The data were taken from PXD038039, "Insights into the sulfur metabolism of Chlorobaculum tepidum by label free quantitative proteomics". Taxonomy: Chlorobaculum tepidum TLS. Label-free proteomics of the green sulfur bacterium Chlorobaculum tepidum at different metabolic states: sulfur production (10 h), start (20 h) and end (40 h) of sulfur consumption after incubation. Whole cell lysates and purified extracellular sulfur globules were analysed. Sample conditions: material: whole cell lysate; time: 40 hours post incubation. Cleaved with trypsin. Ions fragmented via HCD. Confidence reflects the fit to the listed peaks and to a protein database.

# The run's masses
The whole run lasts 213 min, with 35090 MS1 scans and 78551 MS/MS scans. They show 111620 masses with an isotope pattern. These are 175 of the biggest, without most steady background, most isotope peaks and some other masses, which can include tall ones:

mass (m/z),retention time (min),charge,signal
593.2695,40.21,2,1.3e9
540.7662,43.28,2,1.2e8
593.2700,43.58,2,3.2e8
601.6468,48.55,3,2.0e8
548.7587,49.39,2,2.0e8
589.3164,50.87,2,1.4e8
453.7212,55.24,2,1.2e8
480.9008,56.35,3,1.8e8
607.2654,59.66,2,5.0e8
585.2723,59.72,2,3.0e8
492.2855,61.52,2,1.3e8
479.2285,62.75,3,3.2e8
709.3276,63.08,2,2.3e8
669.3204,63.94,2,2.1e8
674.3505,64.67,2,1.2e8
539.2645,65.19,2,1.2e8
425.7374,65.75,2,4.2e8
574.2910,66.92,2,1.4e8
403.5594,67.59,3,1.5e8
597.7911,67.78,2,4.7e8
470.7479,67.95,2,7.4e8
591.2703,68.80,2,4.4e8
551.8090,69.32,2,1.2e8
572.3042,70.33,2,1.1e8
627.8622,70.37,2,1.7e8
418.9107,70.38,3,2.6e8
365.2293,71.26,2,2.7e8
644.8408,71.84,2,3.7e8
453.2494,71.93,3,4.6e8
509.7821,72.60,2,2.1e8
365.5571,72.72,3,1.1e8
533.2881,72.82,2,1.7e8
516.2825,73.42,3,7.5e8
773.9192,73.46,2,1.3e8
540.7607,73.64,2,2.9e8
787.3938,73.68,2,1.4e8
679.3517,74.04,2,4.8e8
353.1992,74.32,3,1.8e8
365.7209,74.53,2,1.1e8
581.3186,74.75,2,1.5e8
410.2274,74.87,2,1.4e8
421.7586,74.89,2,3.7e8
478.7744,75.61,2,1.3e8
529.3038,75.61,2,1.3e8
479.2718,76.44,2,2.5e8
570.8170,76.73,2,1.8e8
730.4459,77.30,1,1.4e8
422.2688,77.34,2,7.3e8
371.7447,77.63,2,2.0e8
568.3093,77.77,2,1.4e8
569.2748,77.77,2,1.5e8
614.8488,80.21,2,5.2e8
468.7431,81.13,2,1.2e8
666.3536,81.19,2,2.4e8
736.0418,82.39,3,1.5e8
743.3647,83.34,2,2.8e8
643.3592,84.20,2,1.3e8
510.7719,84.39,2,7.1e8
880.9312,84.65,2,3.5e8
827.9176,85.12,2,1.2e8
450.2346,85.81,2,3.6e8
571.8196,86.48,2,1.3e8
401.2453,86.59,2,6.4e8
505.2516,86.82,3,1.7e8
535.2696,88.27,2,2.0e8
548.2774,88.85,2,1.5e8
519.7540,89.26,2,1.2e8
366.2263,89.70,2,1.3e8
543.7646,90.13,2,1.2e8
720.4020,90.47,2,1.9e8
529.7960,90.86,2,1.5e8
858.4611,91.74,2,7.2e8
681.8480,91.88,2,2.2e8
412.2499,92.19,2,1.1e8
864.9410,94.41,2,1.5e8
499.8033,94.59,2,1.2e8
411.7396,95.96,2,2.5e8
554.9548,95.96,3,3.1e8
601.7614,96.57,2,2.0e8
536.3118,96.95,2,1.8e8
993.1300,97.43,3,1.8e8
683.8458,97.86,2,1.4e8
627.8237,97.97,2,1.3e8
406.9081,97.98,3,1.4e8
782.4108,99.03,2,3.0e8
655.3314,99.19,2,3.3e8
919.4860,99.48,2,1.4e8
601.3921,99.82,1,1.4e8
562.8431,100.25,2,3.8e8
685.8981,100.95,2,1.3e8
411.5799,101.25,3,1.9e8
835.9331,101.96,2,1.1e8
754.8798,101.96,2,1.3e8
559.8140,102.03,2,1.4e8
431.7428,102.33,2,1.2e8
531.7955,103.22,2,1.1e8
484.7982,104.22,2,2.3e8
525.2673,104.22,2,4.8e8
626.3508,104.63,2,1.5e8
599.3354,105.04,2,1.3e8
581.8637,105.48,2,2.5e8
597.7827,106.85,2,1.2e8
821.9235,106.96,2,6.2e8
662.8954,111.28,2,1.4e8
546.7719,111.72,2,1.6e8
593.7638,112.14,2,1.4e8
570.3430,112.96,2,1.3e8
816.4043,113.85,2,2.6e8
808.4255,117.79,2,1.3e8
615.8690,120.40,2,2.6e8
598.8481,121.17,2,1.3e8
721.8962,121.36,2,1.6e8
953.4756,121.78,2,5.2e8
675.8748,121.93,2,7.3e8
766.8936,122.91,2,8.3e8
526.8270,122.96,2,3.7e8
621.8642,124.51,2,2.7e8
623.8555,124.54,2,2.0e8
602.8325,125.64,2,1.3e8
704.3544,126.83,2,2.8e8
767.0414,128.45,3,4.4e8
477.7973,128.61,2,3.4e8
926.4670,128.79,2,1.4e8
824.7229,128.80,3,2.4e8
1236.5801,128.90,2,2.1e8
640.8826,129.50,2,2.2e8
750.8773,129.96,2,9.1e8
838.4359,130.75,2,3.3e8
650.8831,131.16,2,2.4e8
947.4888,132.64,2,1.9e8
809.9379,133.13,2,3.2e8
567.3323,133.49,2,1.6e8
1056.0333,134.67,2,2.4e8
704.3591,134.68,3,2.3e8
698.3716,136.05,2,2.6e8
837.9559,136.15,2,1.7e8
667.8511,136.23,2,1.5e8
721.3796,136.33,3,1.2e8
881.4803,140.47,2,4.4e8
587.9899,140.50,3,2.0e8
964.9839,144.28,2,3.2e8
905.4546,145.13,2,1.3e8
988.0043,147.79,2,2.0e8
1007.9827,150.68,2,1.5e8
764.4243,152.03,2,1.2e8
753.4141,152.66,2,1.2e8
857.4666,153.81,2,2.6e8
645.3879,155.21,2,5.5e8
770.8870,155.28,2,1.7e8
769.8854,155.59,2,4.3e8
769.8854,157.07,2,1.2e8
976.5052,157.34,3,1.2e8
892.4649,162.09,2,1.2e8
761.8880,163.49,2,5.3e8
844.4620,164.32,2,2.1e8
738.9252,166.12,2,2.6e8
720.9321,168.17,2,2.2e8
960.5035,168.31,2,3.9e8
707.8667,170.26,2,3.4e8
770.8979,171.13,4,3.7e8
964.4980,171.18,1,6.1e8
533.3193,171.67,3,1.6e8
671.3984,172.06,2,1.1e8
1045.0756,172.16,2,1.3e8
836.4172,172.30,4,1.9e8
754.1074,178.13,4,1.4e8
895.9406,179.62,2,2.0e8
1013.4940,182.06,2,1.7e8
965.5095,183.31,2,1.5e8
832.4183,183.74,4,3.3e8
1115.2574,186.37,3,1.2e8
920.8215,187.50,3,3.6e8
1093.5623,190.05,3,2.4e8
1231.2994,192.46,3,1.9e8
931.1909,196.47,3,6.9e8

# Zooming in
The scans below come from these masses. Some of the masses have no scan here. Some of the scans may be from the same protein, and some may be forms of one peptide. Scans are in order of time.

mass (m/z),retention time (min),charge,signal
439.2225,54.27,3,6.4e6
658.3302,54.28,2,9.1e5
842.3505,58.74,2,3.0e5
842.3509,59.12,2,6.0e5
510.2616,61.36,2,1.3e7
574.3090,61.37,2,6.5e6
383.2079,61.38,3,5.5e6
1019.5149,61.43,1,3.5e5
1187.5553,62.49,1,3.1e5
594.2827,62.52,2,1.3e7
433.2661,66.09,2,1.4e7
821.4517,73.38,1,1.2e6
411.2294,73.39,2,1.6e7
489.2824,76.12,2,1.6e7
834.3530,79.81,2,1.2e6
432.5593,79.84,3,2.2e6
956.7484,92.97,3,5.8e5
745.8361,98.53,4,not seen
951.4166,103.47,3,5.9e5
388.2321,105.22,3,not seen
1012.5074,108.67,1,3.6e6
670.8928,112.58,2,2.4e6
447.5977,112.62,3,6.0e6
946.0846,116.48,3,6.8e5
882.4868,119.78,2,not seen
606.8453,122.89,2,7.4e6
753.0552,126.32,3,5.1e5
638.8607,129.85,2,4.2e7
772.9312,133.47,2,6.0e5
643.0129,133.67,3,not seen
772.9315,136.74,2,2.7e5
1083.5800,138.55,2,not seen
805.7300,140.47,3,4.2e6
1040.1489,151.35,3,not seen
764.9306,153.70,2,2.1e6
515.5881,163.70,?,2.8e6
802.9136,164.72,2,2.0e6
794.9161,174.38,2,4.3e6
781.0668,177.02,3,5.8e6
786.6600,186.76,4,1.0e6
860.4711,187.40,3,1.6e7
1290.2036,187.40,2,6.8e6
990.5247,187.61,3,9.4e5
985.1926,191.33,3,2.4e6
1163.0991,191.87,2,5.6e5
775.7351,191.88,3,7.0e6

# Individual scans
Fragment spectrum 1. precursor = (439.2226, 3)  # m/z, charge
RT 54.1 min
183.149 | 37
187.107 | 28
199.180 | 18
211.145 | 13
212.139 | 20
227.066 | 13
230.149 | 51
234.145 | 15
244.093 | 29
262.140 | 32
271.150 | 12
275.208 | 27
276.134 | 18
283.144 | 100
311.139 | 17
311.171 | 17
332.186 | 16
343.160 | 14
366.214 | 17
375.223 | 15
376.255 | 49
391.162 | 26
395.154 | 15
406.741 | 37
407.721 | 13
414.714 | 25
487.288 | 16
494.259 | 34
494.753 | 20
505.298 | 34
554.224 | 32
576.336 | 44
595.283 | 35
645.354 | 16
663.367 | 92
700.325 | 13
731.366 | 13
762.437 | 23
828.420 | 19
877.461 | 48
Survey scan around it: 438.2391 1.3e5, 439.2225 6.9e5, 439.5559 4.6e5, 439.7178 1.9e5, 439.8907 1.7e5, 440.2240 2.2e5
Fragment annotation:
ion	m/z
y2 +KK	275.208
y3 +T	376.255
y4 +E	505.298
y5 +A	576.336
y6 +S	663.367
y6++	332.186
y7 +V	762.437
y8 +D	877.461
b2 +YF	311.139
b4 +QD	554.224
y4-H2O	487.288
y6-H2O	645.354
y9-H2O++	494.259
y9-NH3++	494.753
a2	283.144
internal-VS	187.107
internal-TK-H2O	212.139
internal-TK	230.149
internal-QD	244.093
internal-FQ	276.134
internal-QDV	343.160
internal-FQD	391.162
Ranked matches:
1. YFQDVSAETKK: confident, 99%

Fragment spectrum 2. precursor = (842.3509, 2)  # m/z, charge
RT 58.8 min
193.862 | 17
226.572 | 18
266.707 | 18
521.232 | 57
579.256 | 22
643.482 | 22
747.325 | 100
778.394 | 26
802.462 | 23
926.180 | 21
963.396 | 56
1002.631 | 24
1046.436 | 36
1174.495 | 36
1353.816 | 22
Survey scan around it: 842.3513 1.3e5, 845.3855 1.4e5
Fragment annotation:
ion	m/z
y5	521.232
y7 +PE	747.325
y9 +SE	963.396
y10-CH4SO	1046.436
y12-CH4SO	1174.495
Ranked matches:
1. GMGSLGAM[+15.9949]SEPEGSSDR: possible, 45%
2. GM[+15.9949]GSLGAMSEPEGSSDR: unlikely, 15%
The fragments leave the site open.

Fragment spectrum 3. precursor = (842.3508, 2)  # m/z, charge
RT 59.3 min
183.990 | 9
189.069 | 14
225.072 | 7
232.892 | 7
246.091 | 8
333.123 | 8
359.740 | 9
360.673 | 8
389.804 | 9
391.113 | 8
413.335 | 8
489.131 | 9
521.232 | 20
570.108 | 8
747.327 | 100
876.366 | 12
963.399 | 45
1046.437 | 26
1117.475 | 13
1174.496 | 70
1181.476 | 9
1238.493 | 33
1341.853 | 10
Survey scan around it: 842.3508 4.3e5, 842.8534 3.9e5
Fragment annotation:
ion	m/z
y5	521.232
y7 +PE	747.327
y8 +E	876.366
y9 +S	963.399
y11 +AM[+15.9949]	1181.476
y12 +G	1238.493
b2 +GM	189.069
b3 +G	246.091
b4 +S	333.123
y10-CH4SO	1046.437
y11-CH4SO	1117.475
y12-CH4SO	1174.496
Ranked matches:
1. GMGSLGAM[+15.9949]SEPEGSSDR: confident, 99%

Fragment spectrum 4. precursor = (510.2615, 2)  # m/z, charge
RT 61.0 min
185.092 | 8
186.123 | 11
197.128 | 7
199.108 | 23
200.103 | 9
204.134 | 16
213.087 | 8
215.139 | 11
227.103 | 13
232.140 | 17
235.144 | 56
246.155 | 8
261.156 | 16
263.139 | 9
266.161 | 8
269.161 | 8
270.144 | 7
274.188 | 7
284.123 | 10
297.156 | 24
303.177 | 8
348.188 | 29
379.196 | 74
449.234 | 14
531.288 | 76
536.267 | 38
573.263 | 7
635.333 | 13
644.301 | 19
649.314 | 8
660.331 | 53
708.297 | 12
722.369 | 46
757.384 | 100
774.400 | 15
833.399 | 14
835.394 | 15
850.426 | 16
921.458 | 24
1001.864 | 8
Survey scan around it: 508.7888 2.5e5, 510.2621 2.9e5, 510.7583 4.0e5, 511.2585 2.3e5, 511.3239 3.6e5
Fragment annotation:
ion	m/z
y2 +GR	232.140
y5 +GIE	531.288
y6 +E	660.331
y7 +P	757.384
y7++	379.196
b2 +YV	263.139
a2	235.144
internal-VP	197.128
internal-PE-CO	199.108
internal-PE	227.103
internal-PEG	284.123
Ranked matches:
1. YVPEGIEGR: confident, 99%

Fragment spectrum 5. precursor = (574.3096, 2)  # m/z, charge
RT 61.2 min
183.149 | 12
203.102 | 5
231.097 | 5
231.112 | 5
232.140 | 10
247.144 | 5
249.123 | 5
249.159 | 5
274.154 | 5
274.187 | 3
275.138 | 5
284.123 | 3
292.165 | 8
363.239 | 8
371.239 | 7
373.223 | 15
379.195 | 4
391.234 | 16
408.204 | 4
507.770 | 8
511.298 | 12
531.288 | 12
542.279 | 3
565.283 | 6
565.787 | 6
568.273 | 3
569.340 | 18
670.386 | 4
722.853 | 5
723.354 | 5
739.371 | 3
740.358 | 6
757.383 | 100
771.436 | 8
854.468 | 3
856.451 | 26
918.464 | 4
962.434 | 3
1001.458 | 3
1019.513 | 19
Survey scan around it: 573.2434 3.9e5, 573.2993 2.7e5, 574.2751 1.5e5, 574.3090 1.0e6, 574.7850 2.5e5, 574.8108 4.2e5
Against scan 4, the neutral mass is about 128.10 Da heavier. Recurring here: that scan's y2, y5, y7 and y7++. Moved by the same mass: that scan's b2 to 391.234 (b3 here).
Fragment annotation:
ion	m/z
y2 +GR	232.140
y5 +GIE	531.288
y7 +PE	757.383
y7++	379.195
y8 +V	856.451
y9 +Y	1019.513
b2 +KY	292.165
b3 +V	391.234
y7-H2O	739.371
y7-NH3	740.358
b2-H2O	274.154
b2-NH3	275.138
b3-H2O	373.223
a3	363.239
internal-PEG	284.123
Ranked matches:
1. KYVPEGIEGR: confident, 99%
Another precursor seems to contribute: TEM[+15.9949]TTPLSPR (2+), giving b2 231.097, y5 569.340, y6 670.386, y7 771.436, y8 918.464

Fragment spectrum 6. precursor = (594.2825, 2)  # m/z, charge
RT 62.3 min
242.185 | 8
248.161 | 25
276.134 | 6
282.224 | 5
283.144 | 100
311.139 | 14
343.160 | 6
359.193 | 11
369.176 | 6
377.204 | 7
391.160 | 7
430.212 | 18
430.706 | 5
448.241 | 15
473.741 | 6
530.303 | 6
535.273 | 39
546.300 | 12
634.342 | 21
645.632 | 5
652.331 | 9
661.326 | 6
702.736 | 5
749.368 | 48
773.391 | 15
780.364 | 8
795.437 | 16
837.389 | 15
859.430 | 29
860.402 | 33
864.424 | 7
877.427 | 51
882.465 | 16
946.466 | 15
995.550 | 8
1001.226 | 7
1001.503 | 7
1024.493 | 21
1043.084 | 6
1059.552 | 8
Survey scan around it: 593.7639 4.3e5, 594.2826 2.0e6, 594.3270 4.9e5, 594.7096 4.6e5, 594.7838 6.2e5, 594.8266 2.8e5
Compared with scan 1, the neutral mass is about 128.10 Da lighter. Shared peaks include scan 1's b2. Moved by the same mass: that scan's y3 to 248.161 (y2 here), y4 to 377.204 (y3 here), y5 to 448.241 (y4 here), y6 to 535.273 (y5 here), y7 to 634.342 (y6 here).
Fragment annotation:
ion	m/z
y2 +TK	248.161
y3 +E	377.204
y4 +A	448.241
y5 +S	535.273
y6 +V	634.342
y7 +D	749.368
y8 +Q	877.427
y9 +F	1024.493
b2 +YF	311.139
y3-H2O	359.193
y8-NH3	860.402
y8-H2O++	430.212
y8-NH3++	430.706
a2	283.144
internal-FQ	276.134
internal-QDV	343.160
internal-FQD	391.160
Ranked matches:
1. YFQDVSAETK: confident, 99%

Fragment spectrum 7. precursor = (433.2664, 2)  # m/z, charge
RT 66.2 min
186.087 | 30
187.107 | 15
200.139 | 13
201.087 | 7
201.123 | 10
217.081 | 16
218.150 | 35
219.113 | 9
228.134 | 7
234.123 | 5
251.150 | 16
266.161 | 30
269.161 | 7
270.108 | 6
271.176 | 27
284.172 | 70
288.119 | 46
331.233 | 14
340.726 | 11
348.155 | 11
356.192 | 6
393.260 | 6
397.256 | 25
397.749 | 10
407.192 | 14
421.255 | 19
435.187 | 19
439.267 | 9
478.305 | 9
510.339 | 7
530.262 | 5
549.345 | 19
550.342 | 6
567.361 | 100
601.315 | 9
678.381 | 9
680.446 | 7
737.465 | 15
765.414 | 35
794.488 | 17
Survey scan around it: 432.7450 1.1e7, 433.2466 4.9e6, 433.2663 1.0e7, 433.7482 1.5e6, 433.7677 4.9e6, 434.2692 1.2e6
Fragment annotation:
ion	m/z
y2 +HK	284.172
y3 +I	397.256
y4 +I	510.339
y5 +G	567.361
y6 +I	680.446
y6++	340.726
y7 +G	737.465
y8 +G	794.488
y8++	397.749
b3 +AGG	186.087
b5 +IG	356.192
y2-H2O	266.161
internal-GGI	228.134
internal-IH	251.150
internal-GIIH	421.255
Ranked matches:
1. AGGIGIIHK: confident, 99%
Another precursor seems to contribute: VSEAFIAK (2+), giving b2 187.107, y2 218.150, y3 331.233, y4 478.305, y6 678.381, y7 765.414

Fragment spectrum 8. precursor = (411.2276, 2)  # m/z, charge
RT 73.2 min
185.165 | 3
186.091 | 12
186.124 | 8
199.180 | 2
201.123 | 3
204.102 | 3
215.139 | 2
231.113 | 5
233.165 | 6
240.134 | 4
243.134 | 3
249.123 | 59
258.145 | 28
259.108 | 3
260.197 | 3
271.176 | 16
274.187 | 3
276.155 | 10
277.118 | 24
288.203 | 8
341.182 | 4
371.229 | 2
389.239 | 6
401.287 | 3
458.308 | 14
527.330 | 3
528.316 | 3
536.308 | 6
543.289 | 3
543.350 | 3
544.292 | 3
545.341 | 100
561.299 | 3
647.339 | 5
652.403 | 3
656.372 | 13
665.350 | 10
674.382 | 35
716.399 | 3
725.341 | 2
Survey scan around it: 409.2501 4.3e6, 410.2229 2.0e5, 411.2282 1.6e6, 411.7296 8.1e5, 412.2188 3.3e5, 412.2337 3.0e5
Fragment annotation:
ion	m/z
y2 +IR	288.203
y3 +I	401.287
y4 +G	458.308
y5 +S	545.341
y6 +E	674.382
b2 +FE	277.118
b6	647.339
y2-NH3	271.176
y5-H2O	527.330
y5-NH3	528.316
y6-H2O	656.372
b2-H2O	259.108
a2	249.123
internal-SGI-H2O	240.134
internal-SGI	258.145
internal-SGII	371.229
Ranked matches:
1. FESGIIR: confident, 99%

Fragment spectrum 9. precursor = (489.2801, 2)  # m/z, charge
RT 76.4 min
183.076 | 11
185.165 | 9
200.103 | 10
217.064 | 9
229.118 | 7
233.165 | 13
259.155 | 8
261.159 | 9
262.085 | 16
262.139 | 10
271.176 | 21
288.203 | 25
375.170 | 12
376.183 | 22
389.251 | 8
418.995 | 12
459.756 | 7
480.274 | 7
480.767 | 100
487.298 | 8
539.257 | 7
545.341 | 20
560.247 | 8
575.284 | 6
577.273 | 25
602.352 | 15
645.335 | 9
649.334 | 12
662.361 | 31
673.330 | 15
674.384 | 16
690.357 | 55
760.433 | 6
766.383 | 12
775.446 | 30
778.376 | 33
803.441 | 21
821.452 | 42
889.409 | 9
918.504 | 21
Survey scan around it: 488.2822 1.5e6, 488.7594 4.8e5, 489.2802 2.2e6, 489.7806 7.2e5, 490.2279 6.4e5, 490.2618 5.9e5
Compared with scan 8, the neutral mass is about 156.11 Da heavier. The peaks in common include that scan's y2, y5 and y6. Shifted by that mass: that scan's b6 to 803.441 (b7 here).
Fragment annotation:
ion	m/z
y2 +IR	288.203
y5 +SGI	545.341
y6 +E	674.384
y7 +F	821.452
b5	577.273
b6 +I	690.357
b7 +I	803.441
y2-NH3	271.176
b5-NH3	560.247
b6-NH3	673.330
a6	662.361
a7	775.446
parent-H2O++	480.274
parent-NH3++	480.767
Ranked matches:
1. RFESGIIR: confident, 99%

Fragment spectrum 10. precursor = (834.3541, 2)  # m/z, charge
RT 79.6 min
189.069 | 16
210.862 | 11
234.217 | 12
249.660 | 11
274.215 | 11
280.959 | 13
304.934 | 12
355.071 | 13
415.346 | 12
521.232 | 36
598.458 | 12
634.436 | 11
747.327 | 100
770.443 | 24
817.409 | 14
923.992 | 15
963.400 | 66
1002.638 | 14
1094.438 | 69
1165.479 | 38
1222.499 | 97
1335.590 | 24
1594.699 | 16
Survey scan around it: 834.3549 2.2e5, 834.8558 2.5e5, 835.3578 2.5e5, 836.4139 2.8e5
Against scan 3, the neutral mass is about 15.99 Da lighter. Recurring here: scan 3's b2, y5, y7 and y9. Shifted by that mass: that scan's y11 to 1165.479, y12 to 1222.499.
Fragment annotation:
ion	m/z
y5	521.232
y7 +PE	747.327
y9 +SE	963.400
y10 +M	1094.438
y11 +A	1165.479
y12 +G	1222.499
y13 +L	1335.590
b2 +GM	189.069
Ranked matches:
1. GMGSLGAMSEPEGSSDR: confident, 99%

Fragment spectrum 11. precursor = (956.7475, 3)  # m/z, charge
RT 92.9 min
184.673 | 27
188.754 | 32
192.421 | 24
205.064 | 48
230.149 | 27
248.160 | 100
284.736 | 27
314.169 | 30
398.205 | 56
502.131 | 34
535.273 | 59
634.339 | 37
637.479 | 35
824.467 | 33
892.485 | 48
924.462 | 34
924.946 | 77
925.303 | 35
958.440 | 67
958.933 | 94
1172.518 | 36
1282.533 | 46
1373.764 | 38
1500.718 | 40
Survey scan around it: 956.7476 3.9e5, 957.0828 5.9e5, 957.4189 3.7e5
Compared with scan 6, the neutral mass is about 1680.67 Da heavier. Recurring here: that scan's y2, y5 and y6.
Fragment annotation:
ion	m/z
y2 +TK	248.160
y5 +SAE	535.273
y6 +V	634.339
y17++	958.440
b2 +GM[+15.9949]	205.064
y2-H2O	230.149
b5-CH4SO	398.205
y17++ iso1	958.933
Ranked matches:
1. GM[+15.9949]GSLGAM[+15.9949]SEPEGSSDRYFQDVSAETK: possible, 60%

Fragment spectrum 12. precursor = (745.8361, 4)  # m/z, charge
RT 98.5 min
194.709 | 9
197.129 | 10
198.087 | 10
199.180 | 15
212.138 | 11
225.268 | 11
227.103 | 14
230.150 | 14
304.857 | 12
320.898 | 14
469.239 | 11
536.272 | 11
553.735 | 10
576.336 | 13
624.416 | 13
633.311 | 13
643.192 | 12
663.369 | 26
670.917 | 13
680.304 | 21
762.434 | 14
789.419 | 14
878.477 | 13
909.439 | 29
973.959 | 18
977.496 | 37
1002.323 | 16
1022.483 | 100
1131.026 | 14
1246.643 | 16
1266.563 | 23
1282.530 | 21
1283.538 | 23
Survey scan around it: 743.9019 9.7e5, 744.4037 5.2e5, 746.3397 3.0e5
Fragment annotation:
ion	m/z
y5	576.336
y6 +S	663.369
y7 +V	762.434
y16++	909.439
y17++ +E	973.959
y18++ +P	1022.483
b3-CH4SO	198.087
Ranked matches:
1. GM[+15.9949]GSLGAMSEPEGSSDRYFQDVSAETKK: unlikely, 30%
2. GMGSLGAM[+15.9949]SEPEGSSDRYFQDVSAETKK: unlikely, 30%
The fragments leave the site open.

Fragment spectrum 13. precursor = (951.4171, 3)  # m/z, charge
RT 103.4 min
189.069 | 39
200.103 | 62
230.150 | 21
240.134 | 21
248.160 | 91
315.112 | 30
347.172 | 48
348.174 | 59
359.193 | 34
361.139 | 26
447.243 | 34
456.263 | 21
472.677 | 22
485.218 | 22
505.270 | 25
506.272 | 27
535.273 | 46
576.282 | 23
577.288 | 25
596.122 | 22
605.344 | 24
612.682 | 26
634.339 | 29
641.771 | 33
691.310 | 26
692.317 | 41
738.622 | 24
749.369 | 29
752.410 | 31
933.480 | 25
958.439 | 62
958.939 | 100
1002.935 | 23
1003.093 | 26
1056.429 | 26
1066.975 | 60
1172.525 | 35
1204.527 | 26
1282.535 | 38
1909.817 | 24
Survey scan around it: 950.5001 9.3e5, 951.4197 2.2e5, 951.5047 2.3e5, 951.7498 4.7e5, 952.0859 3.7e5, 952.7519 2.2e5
Relative to scan 6, the neutral mass is about 1664.68 Da heavier. Recurring here: that scan's y2, y5, y6 and y7.
Fragment annotation:
ion	m/z
y2 +TK	248.160
y5 +SAE	535.273
y6 +V	634.339
y7 +D	749.369
y17++	958.439
b2 +GM	189.069
y2-H2O	230.150
y3-H2O	359.193
b4-H2O	315.112
b6-H2O	485.218
internal-EGSS	361.139
y17++ iso1	958.939
Ranked matches:
1. GMGSLGAM[+15.9949]SEPEGSSDRYFQDVSAETK: possible, 60%

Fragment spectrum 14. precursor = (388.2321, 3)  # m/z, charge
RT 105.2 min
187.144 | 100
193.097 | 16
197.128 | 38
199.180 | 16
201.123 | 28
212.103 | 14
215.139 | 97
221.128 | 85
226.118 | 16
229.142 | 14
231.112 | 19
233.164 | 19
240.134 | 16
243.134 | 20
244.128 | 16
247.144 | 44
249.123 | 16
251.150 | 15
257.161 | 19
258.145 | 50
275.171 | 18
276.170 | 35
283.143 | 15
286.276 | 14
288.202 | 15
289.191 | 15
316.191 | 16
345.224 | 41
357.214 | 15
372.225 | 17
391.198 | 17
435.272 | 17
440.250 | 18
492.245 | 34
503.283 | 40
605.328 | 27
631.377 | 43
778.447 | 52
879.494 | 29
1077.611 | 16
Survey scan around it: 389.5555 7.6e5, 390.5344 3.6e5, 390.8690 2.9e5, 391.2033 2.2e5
Fragment annotation:
ion	m/z
y2 +QK	275.171
y4 +DI	503.283
y5 +K	631.377
y5++	316.191
y6 +F	778.447
y7 +T	879.494
y7++	440.250
y2-H2O	257.161
y2-NH3	258.145
internal-KDI	357.214
internal-FKD	391.198
internal-TFKD	492.245
Ranked matches:
1. GLITFKDIQK: confident, 99%

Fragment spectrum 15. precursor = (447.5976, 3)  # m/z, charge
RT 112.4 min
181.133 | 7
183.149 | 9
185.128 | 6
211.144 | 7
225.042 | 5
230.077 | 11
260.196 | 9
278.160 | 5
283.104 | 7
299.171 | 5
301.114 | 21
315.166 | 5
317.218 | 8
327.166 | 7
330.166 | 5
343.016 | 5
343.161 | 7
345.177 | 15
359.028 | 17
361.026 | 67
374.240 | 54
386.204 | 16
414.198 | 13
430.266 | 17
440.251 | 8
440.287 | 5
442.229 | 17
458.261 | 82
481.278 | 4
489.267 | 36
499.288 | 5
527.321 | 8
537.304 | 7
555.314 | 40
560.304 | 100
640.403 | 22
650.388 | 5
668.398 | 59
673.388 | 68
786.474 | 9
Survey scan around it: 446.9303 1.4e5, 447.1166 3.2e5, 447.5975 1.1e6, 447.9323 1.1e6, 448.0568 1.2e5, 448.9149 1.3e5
Fragment annotation:
ion	m/z
y2 +IK	260.196
y3 +G	317.218
y4 +G	374.240
y5 +D	489.267
y6 +A	560.304
y7 +I	673.388
y8 +L	786.474
b3 +KTD	345.177
b4 +I	458.261
b5 +P	555.314
b5++	278.160
b6 +L	668.398
b3-H2O	327.166
b4-H2O	440.251
b5-H2O	537.304
b6-H2O	650.388
a4	430.266
a5	527.321
a6	640.403
internal-IP-CO	183.149
internal-IA	185.128
internal-IP	211.144
internal-DGG	230.077
internal-ADGG	301.114
internal-TDI	330.166
internal-DGGI	343.161
Ranked matches:
1. KTDIPLIADGGIK: confident, 99%

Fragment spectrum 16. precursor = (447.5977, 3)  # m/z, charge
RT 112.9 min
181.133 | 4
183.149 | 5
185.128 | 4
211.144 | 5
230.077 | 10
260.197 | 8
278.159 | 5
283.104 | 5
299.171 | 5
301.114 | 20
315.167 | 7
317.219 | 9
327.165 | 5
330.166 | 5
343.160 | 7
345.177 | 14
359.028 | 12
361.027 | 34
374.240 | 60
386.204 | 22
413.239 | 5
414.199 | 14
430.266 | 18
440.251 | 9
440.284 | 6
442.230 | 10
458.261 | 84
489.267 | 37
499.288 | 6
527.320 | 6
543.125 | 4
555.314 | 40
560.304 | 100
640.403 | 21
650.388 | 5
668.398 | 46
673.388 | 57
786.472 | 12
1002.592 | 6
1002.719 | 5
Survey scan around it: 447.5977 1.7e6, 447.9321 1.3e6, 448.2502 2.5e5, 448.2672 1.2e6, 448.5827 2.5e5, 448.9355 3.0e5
The same precursor as scan 15. Recurring here: that scan's b6, y2, y3, y4, y5, y6, y7 and y8.
Fragment annotation:
ion	m/z
y2 +IK	260.197
y3 +G	317.219
y4 +G	374.240
y5 +D	489.267
y6 +A	560.304
y7 +I	673.388
y8 +L	786.472
b3 +KTD	345.177
b4 +I	458.261
b5 +P	555.314
b5++	278.159
b6 +L	668.398
b3-H2O	327.165
b4-H2O	440.251
b6-H2O	650.388
a4	430.266
a5	527.320
a6	640.403
internal-IP-CO	183.149
internal-IA	185.128
internal-IP	211.144
internal-DGG	230.077
internal-ADGG	301.114
internal-TDI	330.166
internal-DGGI	343.160
internal-LIAD	413.239
Ranked matches:
1. KTDIPLIADGGIK: confident, 99%

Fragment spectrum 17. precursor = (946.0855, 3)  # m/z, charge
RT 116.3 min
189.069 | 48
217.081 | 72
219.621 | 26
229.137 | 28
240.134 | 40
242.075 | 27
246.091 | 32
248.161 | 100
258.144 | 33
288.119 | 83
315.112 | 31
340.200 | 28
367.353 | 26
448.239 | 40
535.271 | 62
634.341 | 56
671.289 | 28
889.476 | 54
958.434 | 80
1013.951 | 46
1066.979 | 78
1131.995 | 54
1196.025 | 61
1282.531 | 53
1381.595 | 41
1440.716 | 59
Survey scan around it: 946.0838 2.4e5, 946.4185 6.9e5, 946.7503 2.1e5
Against scan 6, the neutral mass is about 1648.68 Da heavier. Shared peaks include scan 6's y2, y4, y5 and y6.
Fragment annotation:
ion	m/z
y2 +TK	248.161
y4 +AE	448.239
y5 +S	535.271
y6 +V	634.341
y17++	958.434
y20++ +MSE	1131.995
y22++ +GA	1196.025
b2 +GM	189.069
b3 +G	246.091
y18-H2O++	1013.951
y26-NH3++	1381.595
b4-H2O	315.112
internal-SE	217.081
internal-GSL-H2O	240.134
internal-GSL	258.144
internal-SAE	288.119
Ranked matches:
1. GMGSLGAMSEPEGSSDRYFQDVSAETK: probable, 90%

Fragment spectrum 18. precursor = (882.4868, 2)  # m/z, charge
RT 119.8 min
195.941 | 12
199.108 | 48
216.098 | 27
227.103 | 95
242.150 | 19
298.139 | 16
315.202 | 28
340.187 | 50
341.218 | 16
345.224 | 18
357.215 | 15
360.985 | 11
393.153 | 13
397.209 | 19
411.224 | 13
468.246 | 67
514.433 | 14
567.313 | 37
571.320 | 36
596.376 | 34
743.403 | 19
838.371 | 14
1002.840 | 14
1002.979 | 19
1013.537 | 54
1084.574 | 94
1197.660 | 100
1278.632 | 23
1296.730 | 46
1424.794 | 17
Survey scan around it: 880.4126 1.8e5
Fragment annotation:
ion	m/z
y3 +AVR	345.224
y5 +PE	571.320
y7 +AT	743.403
y10 +GNV	1013.537
y11 +A	1084.574
y12 +I	1197.660
y13 +V	1296.730
y14 +Q	1424.794
b2 +PE	227.103
b3 +L	340.187
b4 +Q	468.246
b5 +V	567.313
a2	199.108
internal-LQ	242.150
internal-PEA	298.139
internal-LQV	341.218
internal-PEAV	397.209
Ranked matches:
1. PELQVIAGNVATPEAVR: confident, 99%

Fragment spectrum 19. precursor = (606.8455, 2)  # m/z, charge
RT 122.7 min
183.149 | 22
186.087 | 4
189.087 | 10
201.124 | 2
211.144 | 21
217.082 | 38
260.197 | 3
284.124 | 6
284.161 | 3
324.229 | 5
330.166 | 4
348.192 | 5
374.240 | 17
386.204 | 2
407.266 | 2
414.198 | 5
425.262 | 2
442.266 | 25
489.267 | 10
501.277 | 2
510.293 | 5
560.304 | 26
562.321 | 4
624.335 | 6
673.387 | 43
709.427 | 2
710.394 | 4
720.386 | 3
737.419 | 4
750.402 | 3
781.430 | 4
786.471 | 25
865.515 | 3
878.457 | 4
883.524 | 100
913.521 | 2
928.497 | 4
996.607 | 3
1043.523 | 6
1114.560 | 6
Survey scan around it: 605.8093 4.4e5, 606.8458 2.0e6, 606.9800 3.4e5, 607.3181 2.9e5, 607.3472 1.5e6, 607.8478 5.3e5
Relative to scan 15, this peptide measures about 128.09 Da lighter. The peaks in common include that scan's y2, y4, y5, y6, y7 and y8. Shifted by that mass: scan 15's b3 to 217.082 (b2 here), b4 to 330.166 (b3 here).
Fragment annotation:
ion	m/z
y2 +IK	260.197
y4 +GG	374.240
y5 +D	489.267
y6 +A	560.304
y7 +I	673.387
y8 +L	786.471
y9 +P	883.524
y9++	442.266
y10 +I	996.607
b2 +TD	217.082
b3 +I	330.166
y9-H2O	865.515
b9-H2O	878.457
a2	189.087
internal-IP-CO	183.149
internal-IP	211.144
internal-IPL	324.229
internal-PLIAD	510.293
Ranked matches:
1. TDIPLIADGGIK: confident, 99%

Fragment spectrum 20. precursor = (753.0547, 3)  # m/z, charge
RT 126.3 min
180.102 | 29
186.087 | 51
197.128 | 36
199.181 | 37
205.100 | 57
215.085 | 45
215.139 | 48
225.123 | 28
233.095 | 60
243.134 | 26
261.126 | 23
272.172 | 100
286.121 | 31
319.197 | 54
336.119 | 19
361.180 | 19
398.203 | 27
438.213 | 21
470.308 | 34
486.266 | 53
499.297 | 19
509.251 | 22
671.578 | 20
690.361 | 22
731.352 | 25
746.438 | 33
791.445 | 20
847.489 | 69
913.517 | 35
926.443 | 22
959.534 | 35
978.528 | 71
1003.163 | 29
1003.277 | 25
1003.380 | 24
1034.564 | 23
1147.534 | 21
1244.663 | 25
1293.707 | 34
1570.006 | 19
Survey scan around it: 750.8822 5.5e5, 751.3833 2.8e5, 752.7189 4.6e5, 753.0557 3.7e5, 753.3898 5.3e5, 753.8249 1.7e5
Fragment annotation:
ion	m/z
y3 +TAK	319.197
y7	746.438
y8 +T	847.489
y9 +M	978.528
y12 +TTI	1293.707
b2 +MT	233.095
b2-H2O	215.085
b3-H2O	286.121
b11-H2O	1147.534
a2	205.100
Ranked matches:
1. MTASSDEKITTIMTTNLVTAK isolated at M+1: probable, 90%

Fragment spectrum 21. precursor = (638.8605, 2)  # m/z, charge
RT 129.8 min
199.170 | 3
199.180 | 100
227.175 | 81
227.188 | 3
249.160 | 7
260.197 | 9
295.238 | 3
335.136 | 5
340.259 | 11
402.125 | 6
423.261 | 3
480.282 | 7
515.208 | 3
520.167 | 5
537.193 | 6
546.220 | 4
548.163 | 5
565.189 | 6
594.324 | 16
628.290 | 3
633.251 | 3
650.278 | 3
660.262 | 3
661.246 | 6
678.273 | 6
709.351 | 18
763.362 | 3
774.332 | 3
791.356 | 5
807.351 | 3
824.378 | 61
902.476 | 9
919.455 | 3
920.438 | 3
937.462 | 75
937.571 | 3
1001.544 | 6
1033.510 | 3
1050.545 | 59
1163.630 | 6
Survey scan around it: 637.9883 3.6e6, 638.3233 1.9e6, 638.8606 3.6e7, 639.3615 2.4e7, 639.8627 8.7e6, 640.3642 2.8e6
Fragment annotation:
ion	m/z
y2 +LK	260.197
y3 +Y	423.261
y4 +G	480.282
y5 +N	594.324
y6 +D	709.351
y7 +D	824.378
y8 +I	937.462
y9 +I	1050.545
y10 +L	1163.630
b2 +LL	227.175
b3 +I	340.259
y7-NH3	807.351
y8-H2O	919.455
y8-NH3	920.438
y9-NH3	1033.510
a2	199.180
internal-NGY	335.136
internal-DDNG	402.125
Ranked matches:
1. LLIIDDNGYLK: confident, 99%

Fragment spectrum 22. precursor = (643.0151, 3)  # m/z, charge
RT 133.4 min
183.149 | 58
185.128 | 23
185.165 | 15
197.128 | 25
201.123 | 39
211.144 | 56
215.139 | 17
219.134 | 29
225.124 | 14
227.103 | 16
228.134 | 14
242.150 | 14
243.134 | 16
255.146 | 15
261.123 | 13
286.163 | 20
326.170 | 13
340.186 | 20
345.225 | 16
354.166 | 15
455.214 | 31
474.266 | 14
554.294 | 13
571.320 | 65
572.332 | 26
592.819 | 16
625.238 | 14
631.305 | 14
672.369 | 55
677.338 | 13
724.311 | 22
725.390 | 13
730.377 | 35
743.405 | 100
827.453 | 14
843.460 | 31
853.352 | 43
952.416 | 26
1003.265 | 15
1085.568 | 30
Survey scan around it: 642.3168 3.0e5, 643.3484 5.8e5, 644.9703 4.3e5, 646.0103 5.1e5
Relative to scan 18, this peptide measures about 163.06 Da heavier. Recurring here: scan 18's y3, y5 and y7. Shifted by that mass: that scan's b4 to 631.305 (b5 here), b5 to 730.377 (b6 here).
Fragment annotation:
ion	m/z
y3 +AVR	345.225
y4 +E	474.266
y5 +P	571.320
y5++	286.163
y6 +T	672.369
y7 +A	743.405
b2 +YP	261.123
b5 +ELQ	631.305
b6 +V	730.377
b7 +I	843.460
b10 +AGN	1085.568
y5-NH3	554.294
y7-H2O	725.390
internal-IA	185.128
internal-EL-CO	215.139
internal-EL-H2O	225.124
internal-PE	227.103
internal-QV	228.134
internal-LQ	242.150
internal-EL	243.134
internal-PEL	340.186
Ranked matches:
1. YPELQVIAGNVATPEAVR: confident, 99%

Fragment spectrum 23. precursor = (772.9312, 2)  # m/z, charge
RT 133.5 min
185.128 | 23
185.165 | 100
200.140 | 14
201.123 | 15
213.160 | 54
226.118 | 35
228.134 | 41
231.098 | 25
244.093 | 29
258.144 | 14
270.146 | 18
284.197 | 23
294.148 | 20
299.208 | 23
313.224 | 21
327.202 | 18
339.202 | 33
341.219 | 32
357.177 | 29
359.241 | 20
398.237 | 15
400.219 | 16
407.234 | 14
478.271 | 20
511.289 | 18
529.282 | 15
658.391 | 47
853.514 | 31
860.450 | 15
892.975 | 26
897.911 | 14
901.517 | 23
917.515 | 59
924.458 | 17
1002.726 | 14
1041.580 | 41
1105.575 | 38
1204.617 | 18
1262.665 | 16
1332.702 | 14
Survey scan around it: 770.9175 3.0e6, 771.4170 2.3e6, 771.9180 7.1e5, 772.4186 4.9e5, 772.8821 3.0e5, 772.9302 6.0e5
Fragment annotation:
ion	m/z
y2 +M[+15.9949]K	294.148
y3 +I	407.234
y4 +A	478.271
y8	917.515
y10 +GM	1105.575
y13 +AGV	1332.702
b2 +IV	213.160
b3 +A	284.197
b4 +G	341.219
y8-CH4SO	853.514
y10-CH4SO	1041.580
a2	185.165
a4	313.224
internal-VAG	228.134
internal-VAGV	327.202
internal-PQL	339.202
internal-PQLTA	511.289
Ranked matches:
1. IVAGVGMPQLTAIM[+15.9949]K: confident, 99%

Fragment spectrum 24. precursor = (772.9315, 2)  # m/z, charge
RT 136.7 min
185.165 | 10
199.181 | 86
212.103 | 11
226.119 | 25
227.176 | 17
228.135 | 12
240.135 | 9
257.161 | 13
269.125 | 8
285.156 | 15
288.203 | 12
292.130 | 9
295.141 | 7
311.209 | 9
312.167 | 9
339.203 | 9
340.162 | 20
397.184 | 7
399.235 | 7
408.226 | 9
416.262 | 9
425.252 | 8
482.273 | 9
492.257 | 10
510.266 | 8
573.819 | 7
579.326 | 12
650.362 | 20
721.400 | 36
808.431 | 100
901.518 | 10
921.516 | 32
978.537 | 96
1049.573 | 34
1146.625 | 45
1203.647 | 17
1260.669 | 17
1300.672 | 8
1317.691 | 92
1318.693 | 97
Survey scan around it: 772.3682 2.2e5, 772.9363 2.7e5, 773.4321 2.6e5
Fragment annotation:
ion	m/z
y8	901.518
a2	185.165
Ranked matches:
1. IVAGVGM[+15.9949]PQLTAIMK: possible, 45%
2. IVAGVGMPQLTAIM[+15.9949]K: unlikely, 15%
The fragments leave the site open.

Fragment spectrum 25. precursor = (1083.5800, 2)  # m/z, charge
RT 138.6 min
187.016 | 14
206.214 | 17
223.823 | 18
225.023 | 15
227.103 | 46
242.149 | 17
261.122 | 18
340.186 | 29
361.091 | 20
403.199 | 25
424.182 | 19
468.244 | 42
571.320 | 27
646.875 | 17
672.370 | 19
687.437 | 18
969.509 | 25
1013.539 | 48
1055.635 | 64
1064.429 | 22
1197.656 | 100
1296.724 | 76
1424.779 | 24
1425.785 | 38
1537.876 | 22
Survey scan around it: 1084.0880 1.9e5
Compared with scan 22, this peptide measures about 239.12 Da heavier. Recurring here: that scan's y5 and y6. Shifted by that mass: scan 22's b6 to 969.509 (b8 here).
Fragment annotation:
ion	m/z
y5	571.320
y6 +T	672.370
y10	1013.539
y12 +IA	1197.656
y13 +V	1296.724
y14 +Q	1424.779
y15 +L	1537.876
b3 +[-17.0265]-QKY	403.199
b8	969.509
internal-PE	227.103
internal-LQ	242.149
internal-YP	261.122
internal-PEL	340.186
internal-PELQ	468.244
y14 iso1	1425.785
Ranked matches:
1. [-17.0265]-QKYPELQVIAGNVATPEAVR: probable, 90%

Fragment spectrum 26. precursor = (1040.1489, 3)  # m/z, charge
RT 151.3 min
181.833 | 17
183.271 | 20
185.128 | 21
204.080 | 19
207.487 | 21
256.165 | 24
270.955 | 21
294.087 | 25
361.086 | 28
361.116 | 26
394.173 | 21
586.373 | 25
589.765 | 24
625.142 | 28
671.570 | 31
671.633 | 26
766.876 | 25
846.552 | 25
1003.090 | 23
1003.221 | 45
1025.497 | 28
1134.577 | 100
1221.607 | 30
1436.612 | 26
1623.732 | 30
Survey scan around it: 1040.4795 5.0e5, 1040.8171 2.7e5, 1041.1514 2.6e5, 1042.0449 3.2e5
Fragment annotation:
ion	m/z
y10	1134.577
y11 +S	1221.607
y15	1623.732
b2 +AL	185.128
b3 +A	256.165
Ranked matches:
1. ALAAGADSVM[+15.9949]MGSVFAGTDESPGETILYEGR: unlikely, 30%
2. ALAAGADSVMM[+15.9949]GSVFAGTDESPGETILYEGR: unlikely, 30%
The fragments leave the site open.

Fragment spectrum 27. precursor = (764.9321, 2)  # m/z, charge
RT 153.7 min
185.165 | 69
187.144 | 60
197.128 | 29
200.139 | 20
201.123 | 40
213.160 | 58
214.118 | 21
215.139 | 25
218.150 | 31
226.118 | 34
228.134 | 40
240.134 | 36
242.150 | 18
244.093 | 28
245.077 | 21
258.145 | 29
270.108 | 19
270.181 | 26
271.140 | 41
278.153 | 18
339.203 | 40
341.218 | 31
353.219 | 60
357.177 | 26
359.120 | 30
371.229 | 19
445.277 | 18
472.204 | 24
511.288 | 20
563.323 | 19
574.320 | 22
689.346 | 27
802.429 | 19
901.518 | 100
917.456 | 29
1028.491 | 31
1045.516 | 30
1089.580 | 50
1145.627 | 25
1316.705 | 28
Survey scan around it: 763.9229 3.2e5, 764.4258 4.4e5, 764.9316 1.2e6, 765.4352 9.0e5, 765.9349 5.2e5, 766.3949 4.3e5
Compared with scan 23, the neutral mass is about 16.00 Da lighter. The peaks in common include that scan's b2 and b4. Shifted by that mass: scan 23's y2 to 278.153, y8 to 901.518, y10 to 1089.580, y13 to 1316.705.
Fragment annotation:
ion	m/z
y2 +MK	278.153
y5 +TAI	563.323
y8 +PQL	901.518
y10 +GM	1089.580
y13 +AGV	1316.705
b2 +IV	213.160
b4 +AG	341.218
a2	185.165
internal-GVG	214.118
internal-VAG	228.134
internal-PQL	339.203
internal-PQLTA	511.288
Ranked matches:
1. IVAGVGMPQLTAIMK: probable, 90%

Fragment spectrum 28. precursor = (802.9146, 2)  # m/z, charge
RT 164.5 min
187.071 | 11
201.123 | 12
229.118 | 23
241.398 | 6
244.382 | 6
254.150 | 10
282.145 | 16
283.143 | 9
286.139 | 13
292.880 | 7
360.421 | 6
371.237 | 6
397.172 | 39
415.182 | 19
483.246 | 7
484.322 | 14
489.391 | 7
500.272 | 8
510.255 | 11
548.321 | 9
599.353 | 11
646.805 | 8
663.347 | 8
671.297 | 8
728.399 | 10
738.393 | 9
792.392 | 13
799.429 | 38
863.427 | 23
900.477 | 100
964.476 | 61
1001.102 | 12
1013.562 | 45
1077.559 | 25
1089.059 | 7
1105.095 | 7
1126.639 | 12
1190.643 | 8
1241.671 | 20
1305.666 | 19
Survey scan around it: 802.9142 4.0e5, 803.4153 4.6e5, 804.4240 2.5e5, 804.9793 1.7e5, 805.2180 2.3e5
Fragment annotation:
ion	m/z
y4	548.321
y5 +D	663.347
y6 +E	792.392
y7 +A	863.427
y8 +T	964.476
y9 +L	1077.559
y10 +L	1190.643
y11 +D	1305.666
y13++ +GI	738.393
b2 +EG	187.071
b4 +ID	415.182
y3-CH4SO	371.237
y4-CH4SO	484.322
y5-CH4SO	599.353
y7-CH4SO	799.429
y8-CH4SO	900.477
y9-CH4SO	1013.562
y10-CH4SO	1126.639
y11-CH4SO	1241.671
b3-H2O	282.145
b4-H2O	397.172
b5-H2O	510.255
internal-GID	286.139
Ranked matches:
1. EGIDLLTAEDILM[+15.9949]R: confident, 99%

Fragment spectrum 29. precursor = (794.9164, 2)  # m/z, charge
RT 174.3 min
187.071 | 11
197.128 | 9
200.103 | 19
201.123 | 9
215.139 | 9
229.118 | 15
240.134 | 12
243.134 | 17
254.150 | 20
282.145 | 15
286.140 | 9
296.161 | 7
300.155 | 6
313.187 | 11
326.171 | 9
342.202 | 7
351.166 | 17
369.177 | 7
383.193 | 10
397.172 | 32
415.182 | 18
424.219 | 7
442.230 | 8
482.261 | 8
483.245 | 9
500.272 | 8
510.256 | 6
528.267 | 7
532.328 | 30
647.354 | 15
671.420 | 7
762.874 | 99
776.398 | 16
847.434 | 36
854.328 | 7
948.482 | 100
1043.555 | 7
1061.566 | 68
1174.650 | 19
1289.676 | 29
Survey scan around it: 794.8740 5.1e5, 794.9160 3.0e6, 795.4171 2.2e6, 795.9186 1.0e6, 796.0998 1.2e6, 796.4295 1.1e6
Compared with scan 28, the neutral mass is about 16.00 Da lighter. Recurring here: scan 28's b2 and b4. Shifted by that mass: that scan's y4 to 532.328, y5 to 647.354, y6 to 776.398, y7 to 847.434, y8 to 948.482.
Fragment annotation:
ion	m/z
y4	532.328
y5 +D	647.354
y6 +E	776.398
y7 +A	847.434
y7++	424.219
y8 +T	948.482
y9 +L	1061.566
y10 +L	1174.650
y11 +D	1289.676
b2 +EG	187.071
b3 +I	300.155
b4 +D	415.182
b5 +L	528.267
y9-H2O	1043.555
b3-H2O	282.145
b4-H2O	397.172
b5-H2O	510.256
a5	500.272
internal-LT-H2O	197.128
internal-ID-CO	201.123
internal-LT	215.139
internal-ID	229.118
internal-GID	286.140
internal-IDL	342.202
Ranked matches:
1. EGIDLLTAEDILMR: confident, 99%

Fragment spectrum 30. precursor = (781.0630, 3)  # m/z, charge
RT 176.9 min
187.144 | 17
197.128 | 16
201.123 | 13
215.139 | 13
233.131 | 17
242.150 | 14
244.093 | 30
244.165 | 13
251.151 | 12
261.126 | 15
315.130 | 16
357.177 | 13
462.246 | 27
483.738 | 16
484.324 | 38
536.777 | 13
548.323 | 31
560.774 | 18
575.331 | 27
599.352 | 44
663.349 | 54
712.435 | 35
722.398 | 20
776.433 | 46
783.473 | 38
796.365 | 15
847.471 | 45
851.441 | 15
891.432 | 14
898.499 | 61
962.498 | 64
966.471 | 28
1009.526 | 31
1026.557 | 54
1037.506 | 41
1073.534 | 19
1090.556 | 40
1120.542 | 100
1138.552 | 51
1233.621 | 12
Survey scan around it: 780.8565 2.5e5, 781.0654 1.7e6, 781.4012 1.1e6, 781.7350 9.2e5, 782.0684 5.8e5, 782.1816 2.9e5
Fragment annotation:
ion	m/z
y4	548.323
y5 +D	663.349
y6 +I	776.433
y7 +A	847.471
y8 +D	962.498
y9 +Q	1090.556
b4	462.246
b5 +L	575.331
b6 +F	722.398
b7 +E	851.441
b8 +D	966.471
b8++	483.738
b9 +A	1037.506
b10 +T	1138.552
y4-CH4SO	484.324
y5-CH4SO	599.352
y6-CH4SO	712.435
y7-CH4SO	783.473
y8-CH4SO	898.499
y9-CH4SO	1026.557
y9-NH3	1073.534
y9-H2O++	536.777
b10-H2O	1120.542
b10-H2O++	560.774
b11-H2O	1233.621
internal-TI-CO	187.144
internal-TI-H2O	197.128
internal-TI	215.139
internal-LM[+15.9949]-CO	233.131
internal-IQ	242.150
internal-QD	244.093
internal-IH	251.151
internal-LM[+15.9949]	261.126
internal-QDA	315.130
internal-IQD	357.177
Ranked matches:
1. NPIHLFEDATIQDAIDLM[+15.9949]IR: confident, 99%

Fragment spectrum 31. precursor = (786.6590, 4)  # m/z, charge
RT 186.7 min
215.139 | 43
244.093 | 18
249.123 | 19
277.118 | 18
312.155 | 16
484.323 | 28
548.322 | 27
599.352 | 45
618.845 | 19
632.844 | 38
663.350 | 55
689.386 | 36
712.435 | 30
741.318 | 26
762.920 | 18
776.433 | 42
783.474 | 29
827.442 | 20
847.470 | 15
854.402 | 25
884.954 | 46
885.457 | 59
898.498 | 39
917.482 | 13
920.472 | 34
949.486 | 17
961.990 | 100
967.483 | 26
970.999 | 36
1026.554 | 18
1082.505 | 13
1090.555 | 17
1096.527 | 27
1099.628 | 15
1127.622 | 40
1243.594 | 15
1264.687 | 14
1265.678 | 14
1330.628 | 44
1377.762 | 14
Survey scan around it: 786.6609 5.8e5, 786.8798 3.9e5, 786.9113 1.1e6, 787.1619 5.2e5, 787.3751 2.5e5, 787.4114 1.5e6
Relative to scan 30, this peptide measures about 802.44 Da heavier. Recurring here: that scan's y4, y5, y6, y7 and y9. Shifted by that mass, divided by the ion's charge: that scan's b4 to 1264.687 (b11 here), b5 to 1377.762 (b12 here), b8++ to 884.954 (b15++ here).
Fragment annotation:
ion	m/z
y4	548.322
y5 +D	663.350
y6 +I	776.433
y7 +A	847.470
y9 +QD	1090.555
b2 +FE	277.118
b8	917.482
b10 +PI	1127.622
b11 +H	1264.687
b11++	632.844
b12 +L	1377.762
b12++	689.386
b13++ +F	762.920
b14++ +E	827.442
b15++ +D	884.954
b16++ +A	920.472
b17++ +T	970.999
y4-CH4SO	484.323
y5-CH4SO	599.352
y6-CH4SO	712.435
y7-CH4SO	783.474
y8-CH4SO	898.498
y9-CH4SO	1026.554
b17-H2O++	961.990
a2	249.123
a10	1099.628
internal-TI	215.139
internal-QD	244.093
b15++ iso1	885.457
Ranked matches:
1. FESGIIRNPIHLFEDATIQDAIDLM[+15.9949]IR: confident, 99%

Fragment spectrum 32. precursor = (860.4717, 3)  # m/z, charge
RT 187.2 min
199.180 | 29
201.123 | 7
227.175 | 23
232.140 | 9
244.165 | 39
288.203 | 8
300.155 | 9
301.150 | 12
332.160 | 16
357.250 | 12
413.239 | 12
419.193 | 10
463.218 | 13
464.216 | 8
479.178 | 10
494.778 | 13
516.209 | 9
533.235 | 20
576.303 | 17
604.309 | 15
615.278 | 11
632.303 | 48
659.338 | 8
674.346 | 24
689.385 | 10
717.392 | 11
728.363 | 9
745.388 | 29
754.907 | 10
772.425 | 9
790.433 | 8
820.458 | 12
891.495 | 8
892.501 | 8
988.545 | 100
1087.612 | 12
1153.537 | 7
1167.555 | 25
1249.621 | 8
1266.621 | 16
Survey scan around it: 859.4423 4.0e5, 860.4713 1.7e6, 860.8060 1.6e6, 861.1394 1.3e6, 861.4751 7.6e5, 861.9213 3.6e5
Fragment annotation:
ion	m/z
y2 +PK	244.165
y3 +L	357.250
y7	820.458
y8 +A	891.495
y9 +P	988.545
y9++	494.778
y10 +V	1087.612
b2 +IL	227.175
b5 +YDA	576.303
b6 +L	689.385
b7 +T	790.433
b10 +FDD	1167.555
b11 +V	1266.621
b7-H2O	772.425
a2	199.180
internal-DAL	300.155
internal-SNV	301.150
internal-PAY	332.160
internal-PAYS	419.193
internal-LYDA	463.218
internal-YSNV	464.216
internal-TFDD	479.178
internal-PAYSN	533.235
internal-PAYSNV	632.303
y8 iso1	892.501
Ranked matches:
1. ILYDALTFDDVLLVPAYSNVLPK: confident, 99%

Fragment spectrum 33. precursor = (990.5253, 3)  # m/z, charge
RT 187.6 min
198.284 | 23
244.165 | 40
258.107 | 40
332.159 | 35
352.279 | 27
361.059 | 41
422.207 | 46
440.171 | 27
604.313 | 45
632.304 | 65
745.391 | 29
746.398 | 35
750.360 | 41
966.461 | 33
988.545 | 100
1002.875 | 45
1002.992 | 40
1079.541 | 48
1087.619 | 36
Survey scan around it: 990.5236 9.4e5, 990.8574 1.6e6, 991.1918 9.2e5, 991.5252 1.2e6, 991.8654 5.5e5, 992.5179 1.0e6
Compared with scan 32, this peptide measures about 390.16 Da heavier. The peaks in common include scan 32's y2, y9 and y10. Shifted by that mass: that scan's b5 to 966.461 (b8 here), b6 to 1079.541 (b9 here).
Fragment annotation:
ion	m/z
y2 +PK	244.165
y9	988.545
y10 +V	1087.619
b8	966.461
b9 +L	1079.541
internal-PAY	332.159
internal-PAYSNV	632.304
Ranked matches:
1. M[+15.9949]DKILYDALTFDDVLLVPAYSNVLPK: possible, 60%

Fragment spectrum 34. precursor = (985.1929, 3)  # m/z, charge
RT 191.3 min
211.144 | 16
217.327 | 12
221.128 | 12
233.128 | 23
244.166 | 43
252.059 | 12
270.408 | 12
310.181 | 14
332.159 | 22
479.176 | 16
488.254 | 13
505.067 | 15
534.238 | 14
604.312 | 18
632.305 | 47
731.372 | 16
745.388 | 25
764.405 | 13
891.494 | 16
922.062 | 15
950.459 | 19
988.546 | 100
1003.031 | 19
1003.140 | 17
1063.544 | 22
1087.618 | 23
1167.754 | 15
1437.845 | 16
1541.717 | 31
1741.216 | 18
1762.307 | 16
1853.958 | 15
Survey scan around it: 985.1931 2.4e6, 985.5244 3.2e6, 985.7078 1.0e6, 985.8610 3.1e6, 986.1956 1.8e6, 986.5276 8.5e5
Compared with scan 32, the neutral mass is about 374.16 Da heavier. Recurring here: that scan's y2, y8, y9 and y10. Moved by the same mass: scan 32's b5 to 950.459 (b8 here), b6 to 1063.544 (b9 here), b10 to 1541.717 (b13 here).
Fragment annotation:
ion	m/z
y2 +PK	244.166
y8	891.494
y9 +P	988.546
y10 +V	1087.618
b4	488.254
b6 +LY	764.405
b8 +DA	950.459
b9 +L	1063.544
b13	1541.717
internal-LP	211.144
internal-PAY	332.159
internal-TFDD	479.176
internal-PAYSNV	632.305
Ranked matches:
1. MDKILYDALTFDDVLLVPAYSNVLPK: probable, 90%

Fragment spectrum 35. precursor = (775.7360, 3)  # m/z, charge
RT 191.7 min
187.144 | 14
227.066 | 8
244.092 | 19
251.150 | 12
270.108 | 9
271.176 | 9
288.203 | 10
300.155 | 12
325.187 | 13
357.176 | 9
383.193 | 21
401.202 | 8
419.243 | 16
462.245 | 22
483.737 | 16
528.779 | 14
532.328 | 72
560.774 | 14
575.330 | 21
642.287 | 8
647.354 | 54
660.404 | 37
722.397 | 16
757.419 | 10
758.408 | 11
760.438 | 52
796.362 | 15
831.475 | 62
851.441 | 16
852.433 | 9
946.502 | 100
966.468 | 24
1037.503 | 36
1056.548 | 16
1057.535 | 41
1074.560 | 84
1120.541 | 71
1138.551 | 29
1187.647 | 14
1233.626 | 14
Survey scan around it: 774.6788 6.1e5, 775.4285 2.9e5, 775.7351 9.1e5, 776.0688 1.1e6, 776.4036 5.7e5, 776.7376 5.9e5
Compared with scan 30, this peptide measures about 15.98 Da lighter. Recurring here: scan 30's b4, b5, b6, b7, b8, b8++, b9 and b10. Shifted by that mass: that scan's y5 to 647.354, y6 to 760.438, y7 to 831.475, y8 to 946.502, y9 to 1074.560.
Fragment annotation:
ion	m/z
y2 +IR	288.203
y3 +M	419.243
y4 +L	532.328
y5 +D	647.354
y6 +I	760.438
y7 +A	831.475
y8 +D	946.502
y9 +Q	1074.560
y10 +I	1187.647
b3 +NPI	325.187
b4 +H	462.245
b5 +L	575.330
b6 +F	722.397
b7 +E	851.441
b8 +D	966.468
b8++	483.737
b9 +A	1037.503
b10 +T	1138.551
y2-NH3	271.176
y9-H2O	1056.548
y9-H2O++	528.779
b10-H2O	1120.541
b10-H2O++	560.774
b11-H2O	1233.626
internal-QD	244.092
internal-IH	251.150
internal-DAI	300.155
internal-IQD	357.176
internal-DATI	401.202
Ranked matches:
1. NPIHLFEDATIQDAIDLMIR: confident, 99%

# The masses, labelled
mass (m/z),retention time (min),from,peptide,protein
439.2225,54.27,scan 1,YFQDVSAETKK,guaB
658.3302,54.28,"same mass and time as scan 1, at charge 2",YFQDVSAETKK,guaB
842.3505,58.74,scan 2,GMGSLGAM[+15.9949]SEPEGSSDR (only a guess),"guaB, if the peptide is right"
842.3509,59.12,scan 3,GMGSLGAM[+15.9949]SEPEGSSDR,guaB
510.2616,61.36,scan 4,YVPEGIEGR,guaB
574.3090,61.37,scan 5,KYVPEGIEGR,guaB
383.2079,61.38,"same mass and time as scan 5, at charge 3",KYVPEGIEGR,guaB
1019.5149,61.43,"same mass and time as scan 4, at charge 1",YVPEGIEGR,guaB
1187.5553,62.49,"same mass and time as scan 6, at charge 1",YFQDVSAETK,guaB
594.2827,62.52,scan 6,YFQDVSAETK,guaB
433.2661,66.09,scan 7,AGGIGIIHK,guaB
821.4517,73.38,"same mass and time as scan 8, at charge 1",FESGIIR,guaB
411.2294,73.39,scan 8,FESGIIR,guaB
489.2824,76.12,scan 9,RFESGIIR,guaB
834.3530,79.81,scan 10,GMGSLGAMSEPEGSSDR,guaB
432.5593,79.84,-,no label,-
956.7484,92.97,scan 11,GM[+15.9949]GSLGAM[+15.9949]SEPEGSSDRYFQDVSAETK (uncertain),"guaB, if the peptide is right"
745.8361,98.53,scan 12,GM[+15.9949]GSLGAMSEPEGSSDRYFQDVSAETKK (only a guess),"guaB, if the peptide is right"
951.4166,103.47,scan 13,GMGSLGAM[+15.9949]SEPEGSSDRYFQDVSAETK (uncertain),"guaB, if the peptide is right"
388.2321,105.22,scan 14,GLITFKDIQK,guaB
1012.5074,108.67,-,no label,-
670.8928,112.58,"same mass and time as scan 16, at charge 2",KTDIPLIADGGIK,guaB
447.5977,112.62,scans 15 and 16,KTDIPLIADGGIK,guaB
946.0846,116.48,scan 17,GMGSLGAMSEPEGSSDRYFQDVSAETK,guaB
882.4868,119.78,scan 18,PELQVIAGNVATPEAVR,guaB
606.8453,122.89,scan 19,TDIPLIADGGIK,guaB
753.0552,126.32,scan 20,MTASSDEKITTIMTTNLVTAK isolated at M+1,guaB
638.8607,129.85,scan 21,LLIIDDNGYLK,guaB
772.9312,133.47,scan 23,IVAGVGMPQLTAIM[+15.9949]K,guaB
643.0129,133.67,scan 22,YPELQVIAGNVATPEAVR,guaB
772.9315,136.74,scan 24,IVAGVGM[+15.9949]PQLTAIMK (only a guess),"guaB, if the peptide is right"
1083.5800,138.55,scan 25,[-17.0265]-QKYPELQVIAGNVATPEAVR,guaB
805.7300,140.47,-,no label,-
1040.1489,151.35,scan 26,ALAAGADSVM[+15.9949]MGSVFAGTDESPGETILYEGR (only a guess),"guaB, if the peptide is right"
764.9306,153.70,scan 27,IVAGVGMPQLTAIMK,guaB
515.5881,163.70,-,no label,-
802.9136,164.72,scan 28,EGIDLLTAEDILM[+15.9949]R,guaB
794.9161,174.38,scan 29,EGIDLLTAEDILMR,guaB
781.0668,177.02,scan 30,NPIHLFEDATIQDAIDLM[+15.9949]IR,guaB
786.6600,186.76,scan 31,FESGIIRNPIHLFEDATIQDAIDLM[+15.9949]IR,guaB
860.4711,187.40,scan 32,ILYDALTFDDVLLVPAYSNVLPK,guaB
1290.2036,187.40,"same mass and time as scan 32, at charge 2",ILYDALTFDDVLLVPAYSNVLPK,guaB
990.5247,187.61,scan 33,M[+15.9949]DKILYDALTFDDVLLVPAYSNVLPK (uncertain),"guaB, if the peptide is right"
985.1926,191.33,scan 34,MDKILYDALTFDDVLLVPAYSNVLPK,guaB
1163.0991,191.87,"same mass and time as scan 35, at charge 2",NPIHLFEDATIQDAIDLMIR,guaB
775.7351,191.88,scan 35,NPIHLFEDATIQDAIDLMIR,guaB

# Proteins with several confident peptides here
- Scans 1, 3, 4, 5, 6, 7, 8, 9, 10, 14, 15, 16, 17, 18, 19, 20, 21, 22, 23, 25, 27, 28, 29, 30, 31, 32, 34 and 35: 23 peptides of Inosine-5'-monophosphate dehydrogenase (guaB, Q8KCW4). These scans cover residues 1-26, 64-72, 88-115, 146-180, 186-206, 269-288, 312-326, 333-345 and 390-426 of its 494 residues. Scans 2, 11, 12, 13, 24, 26 and 33 may belong here too.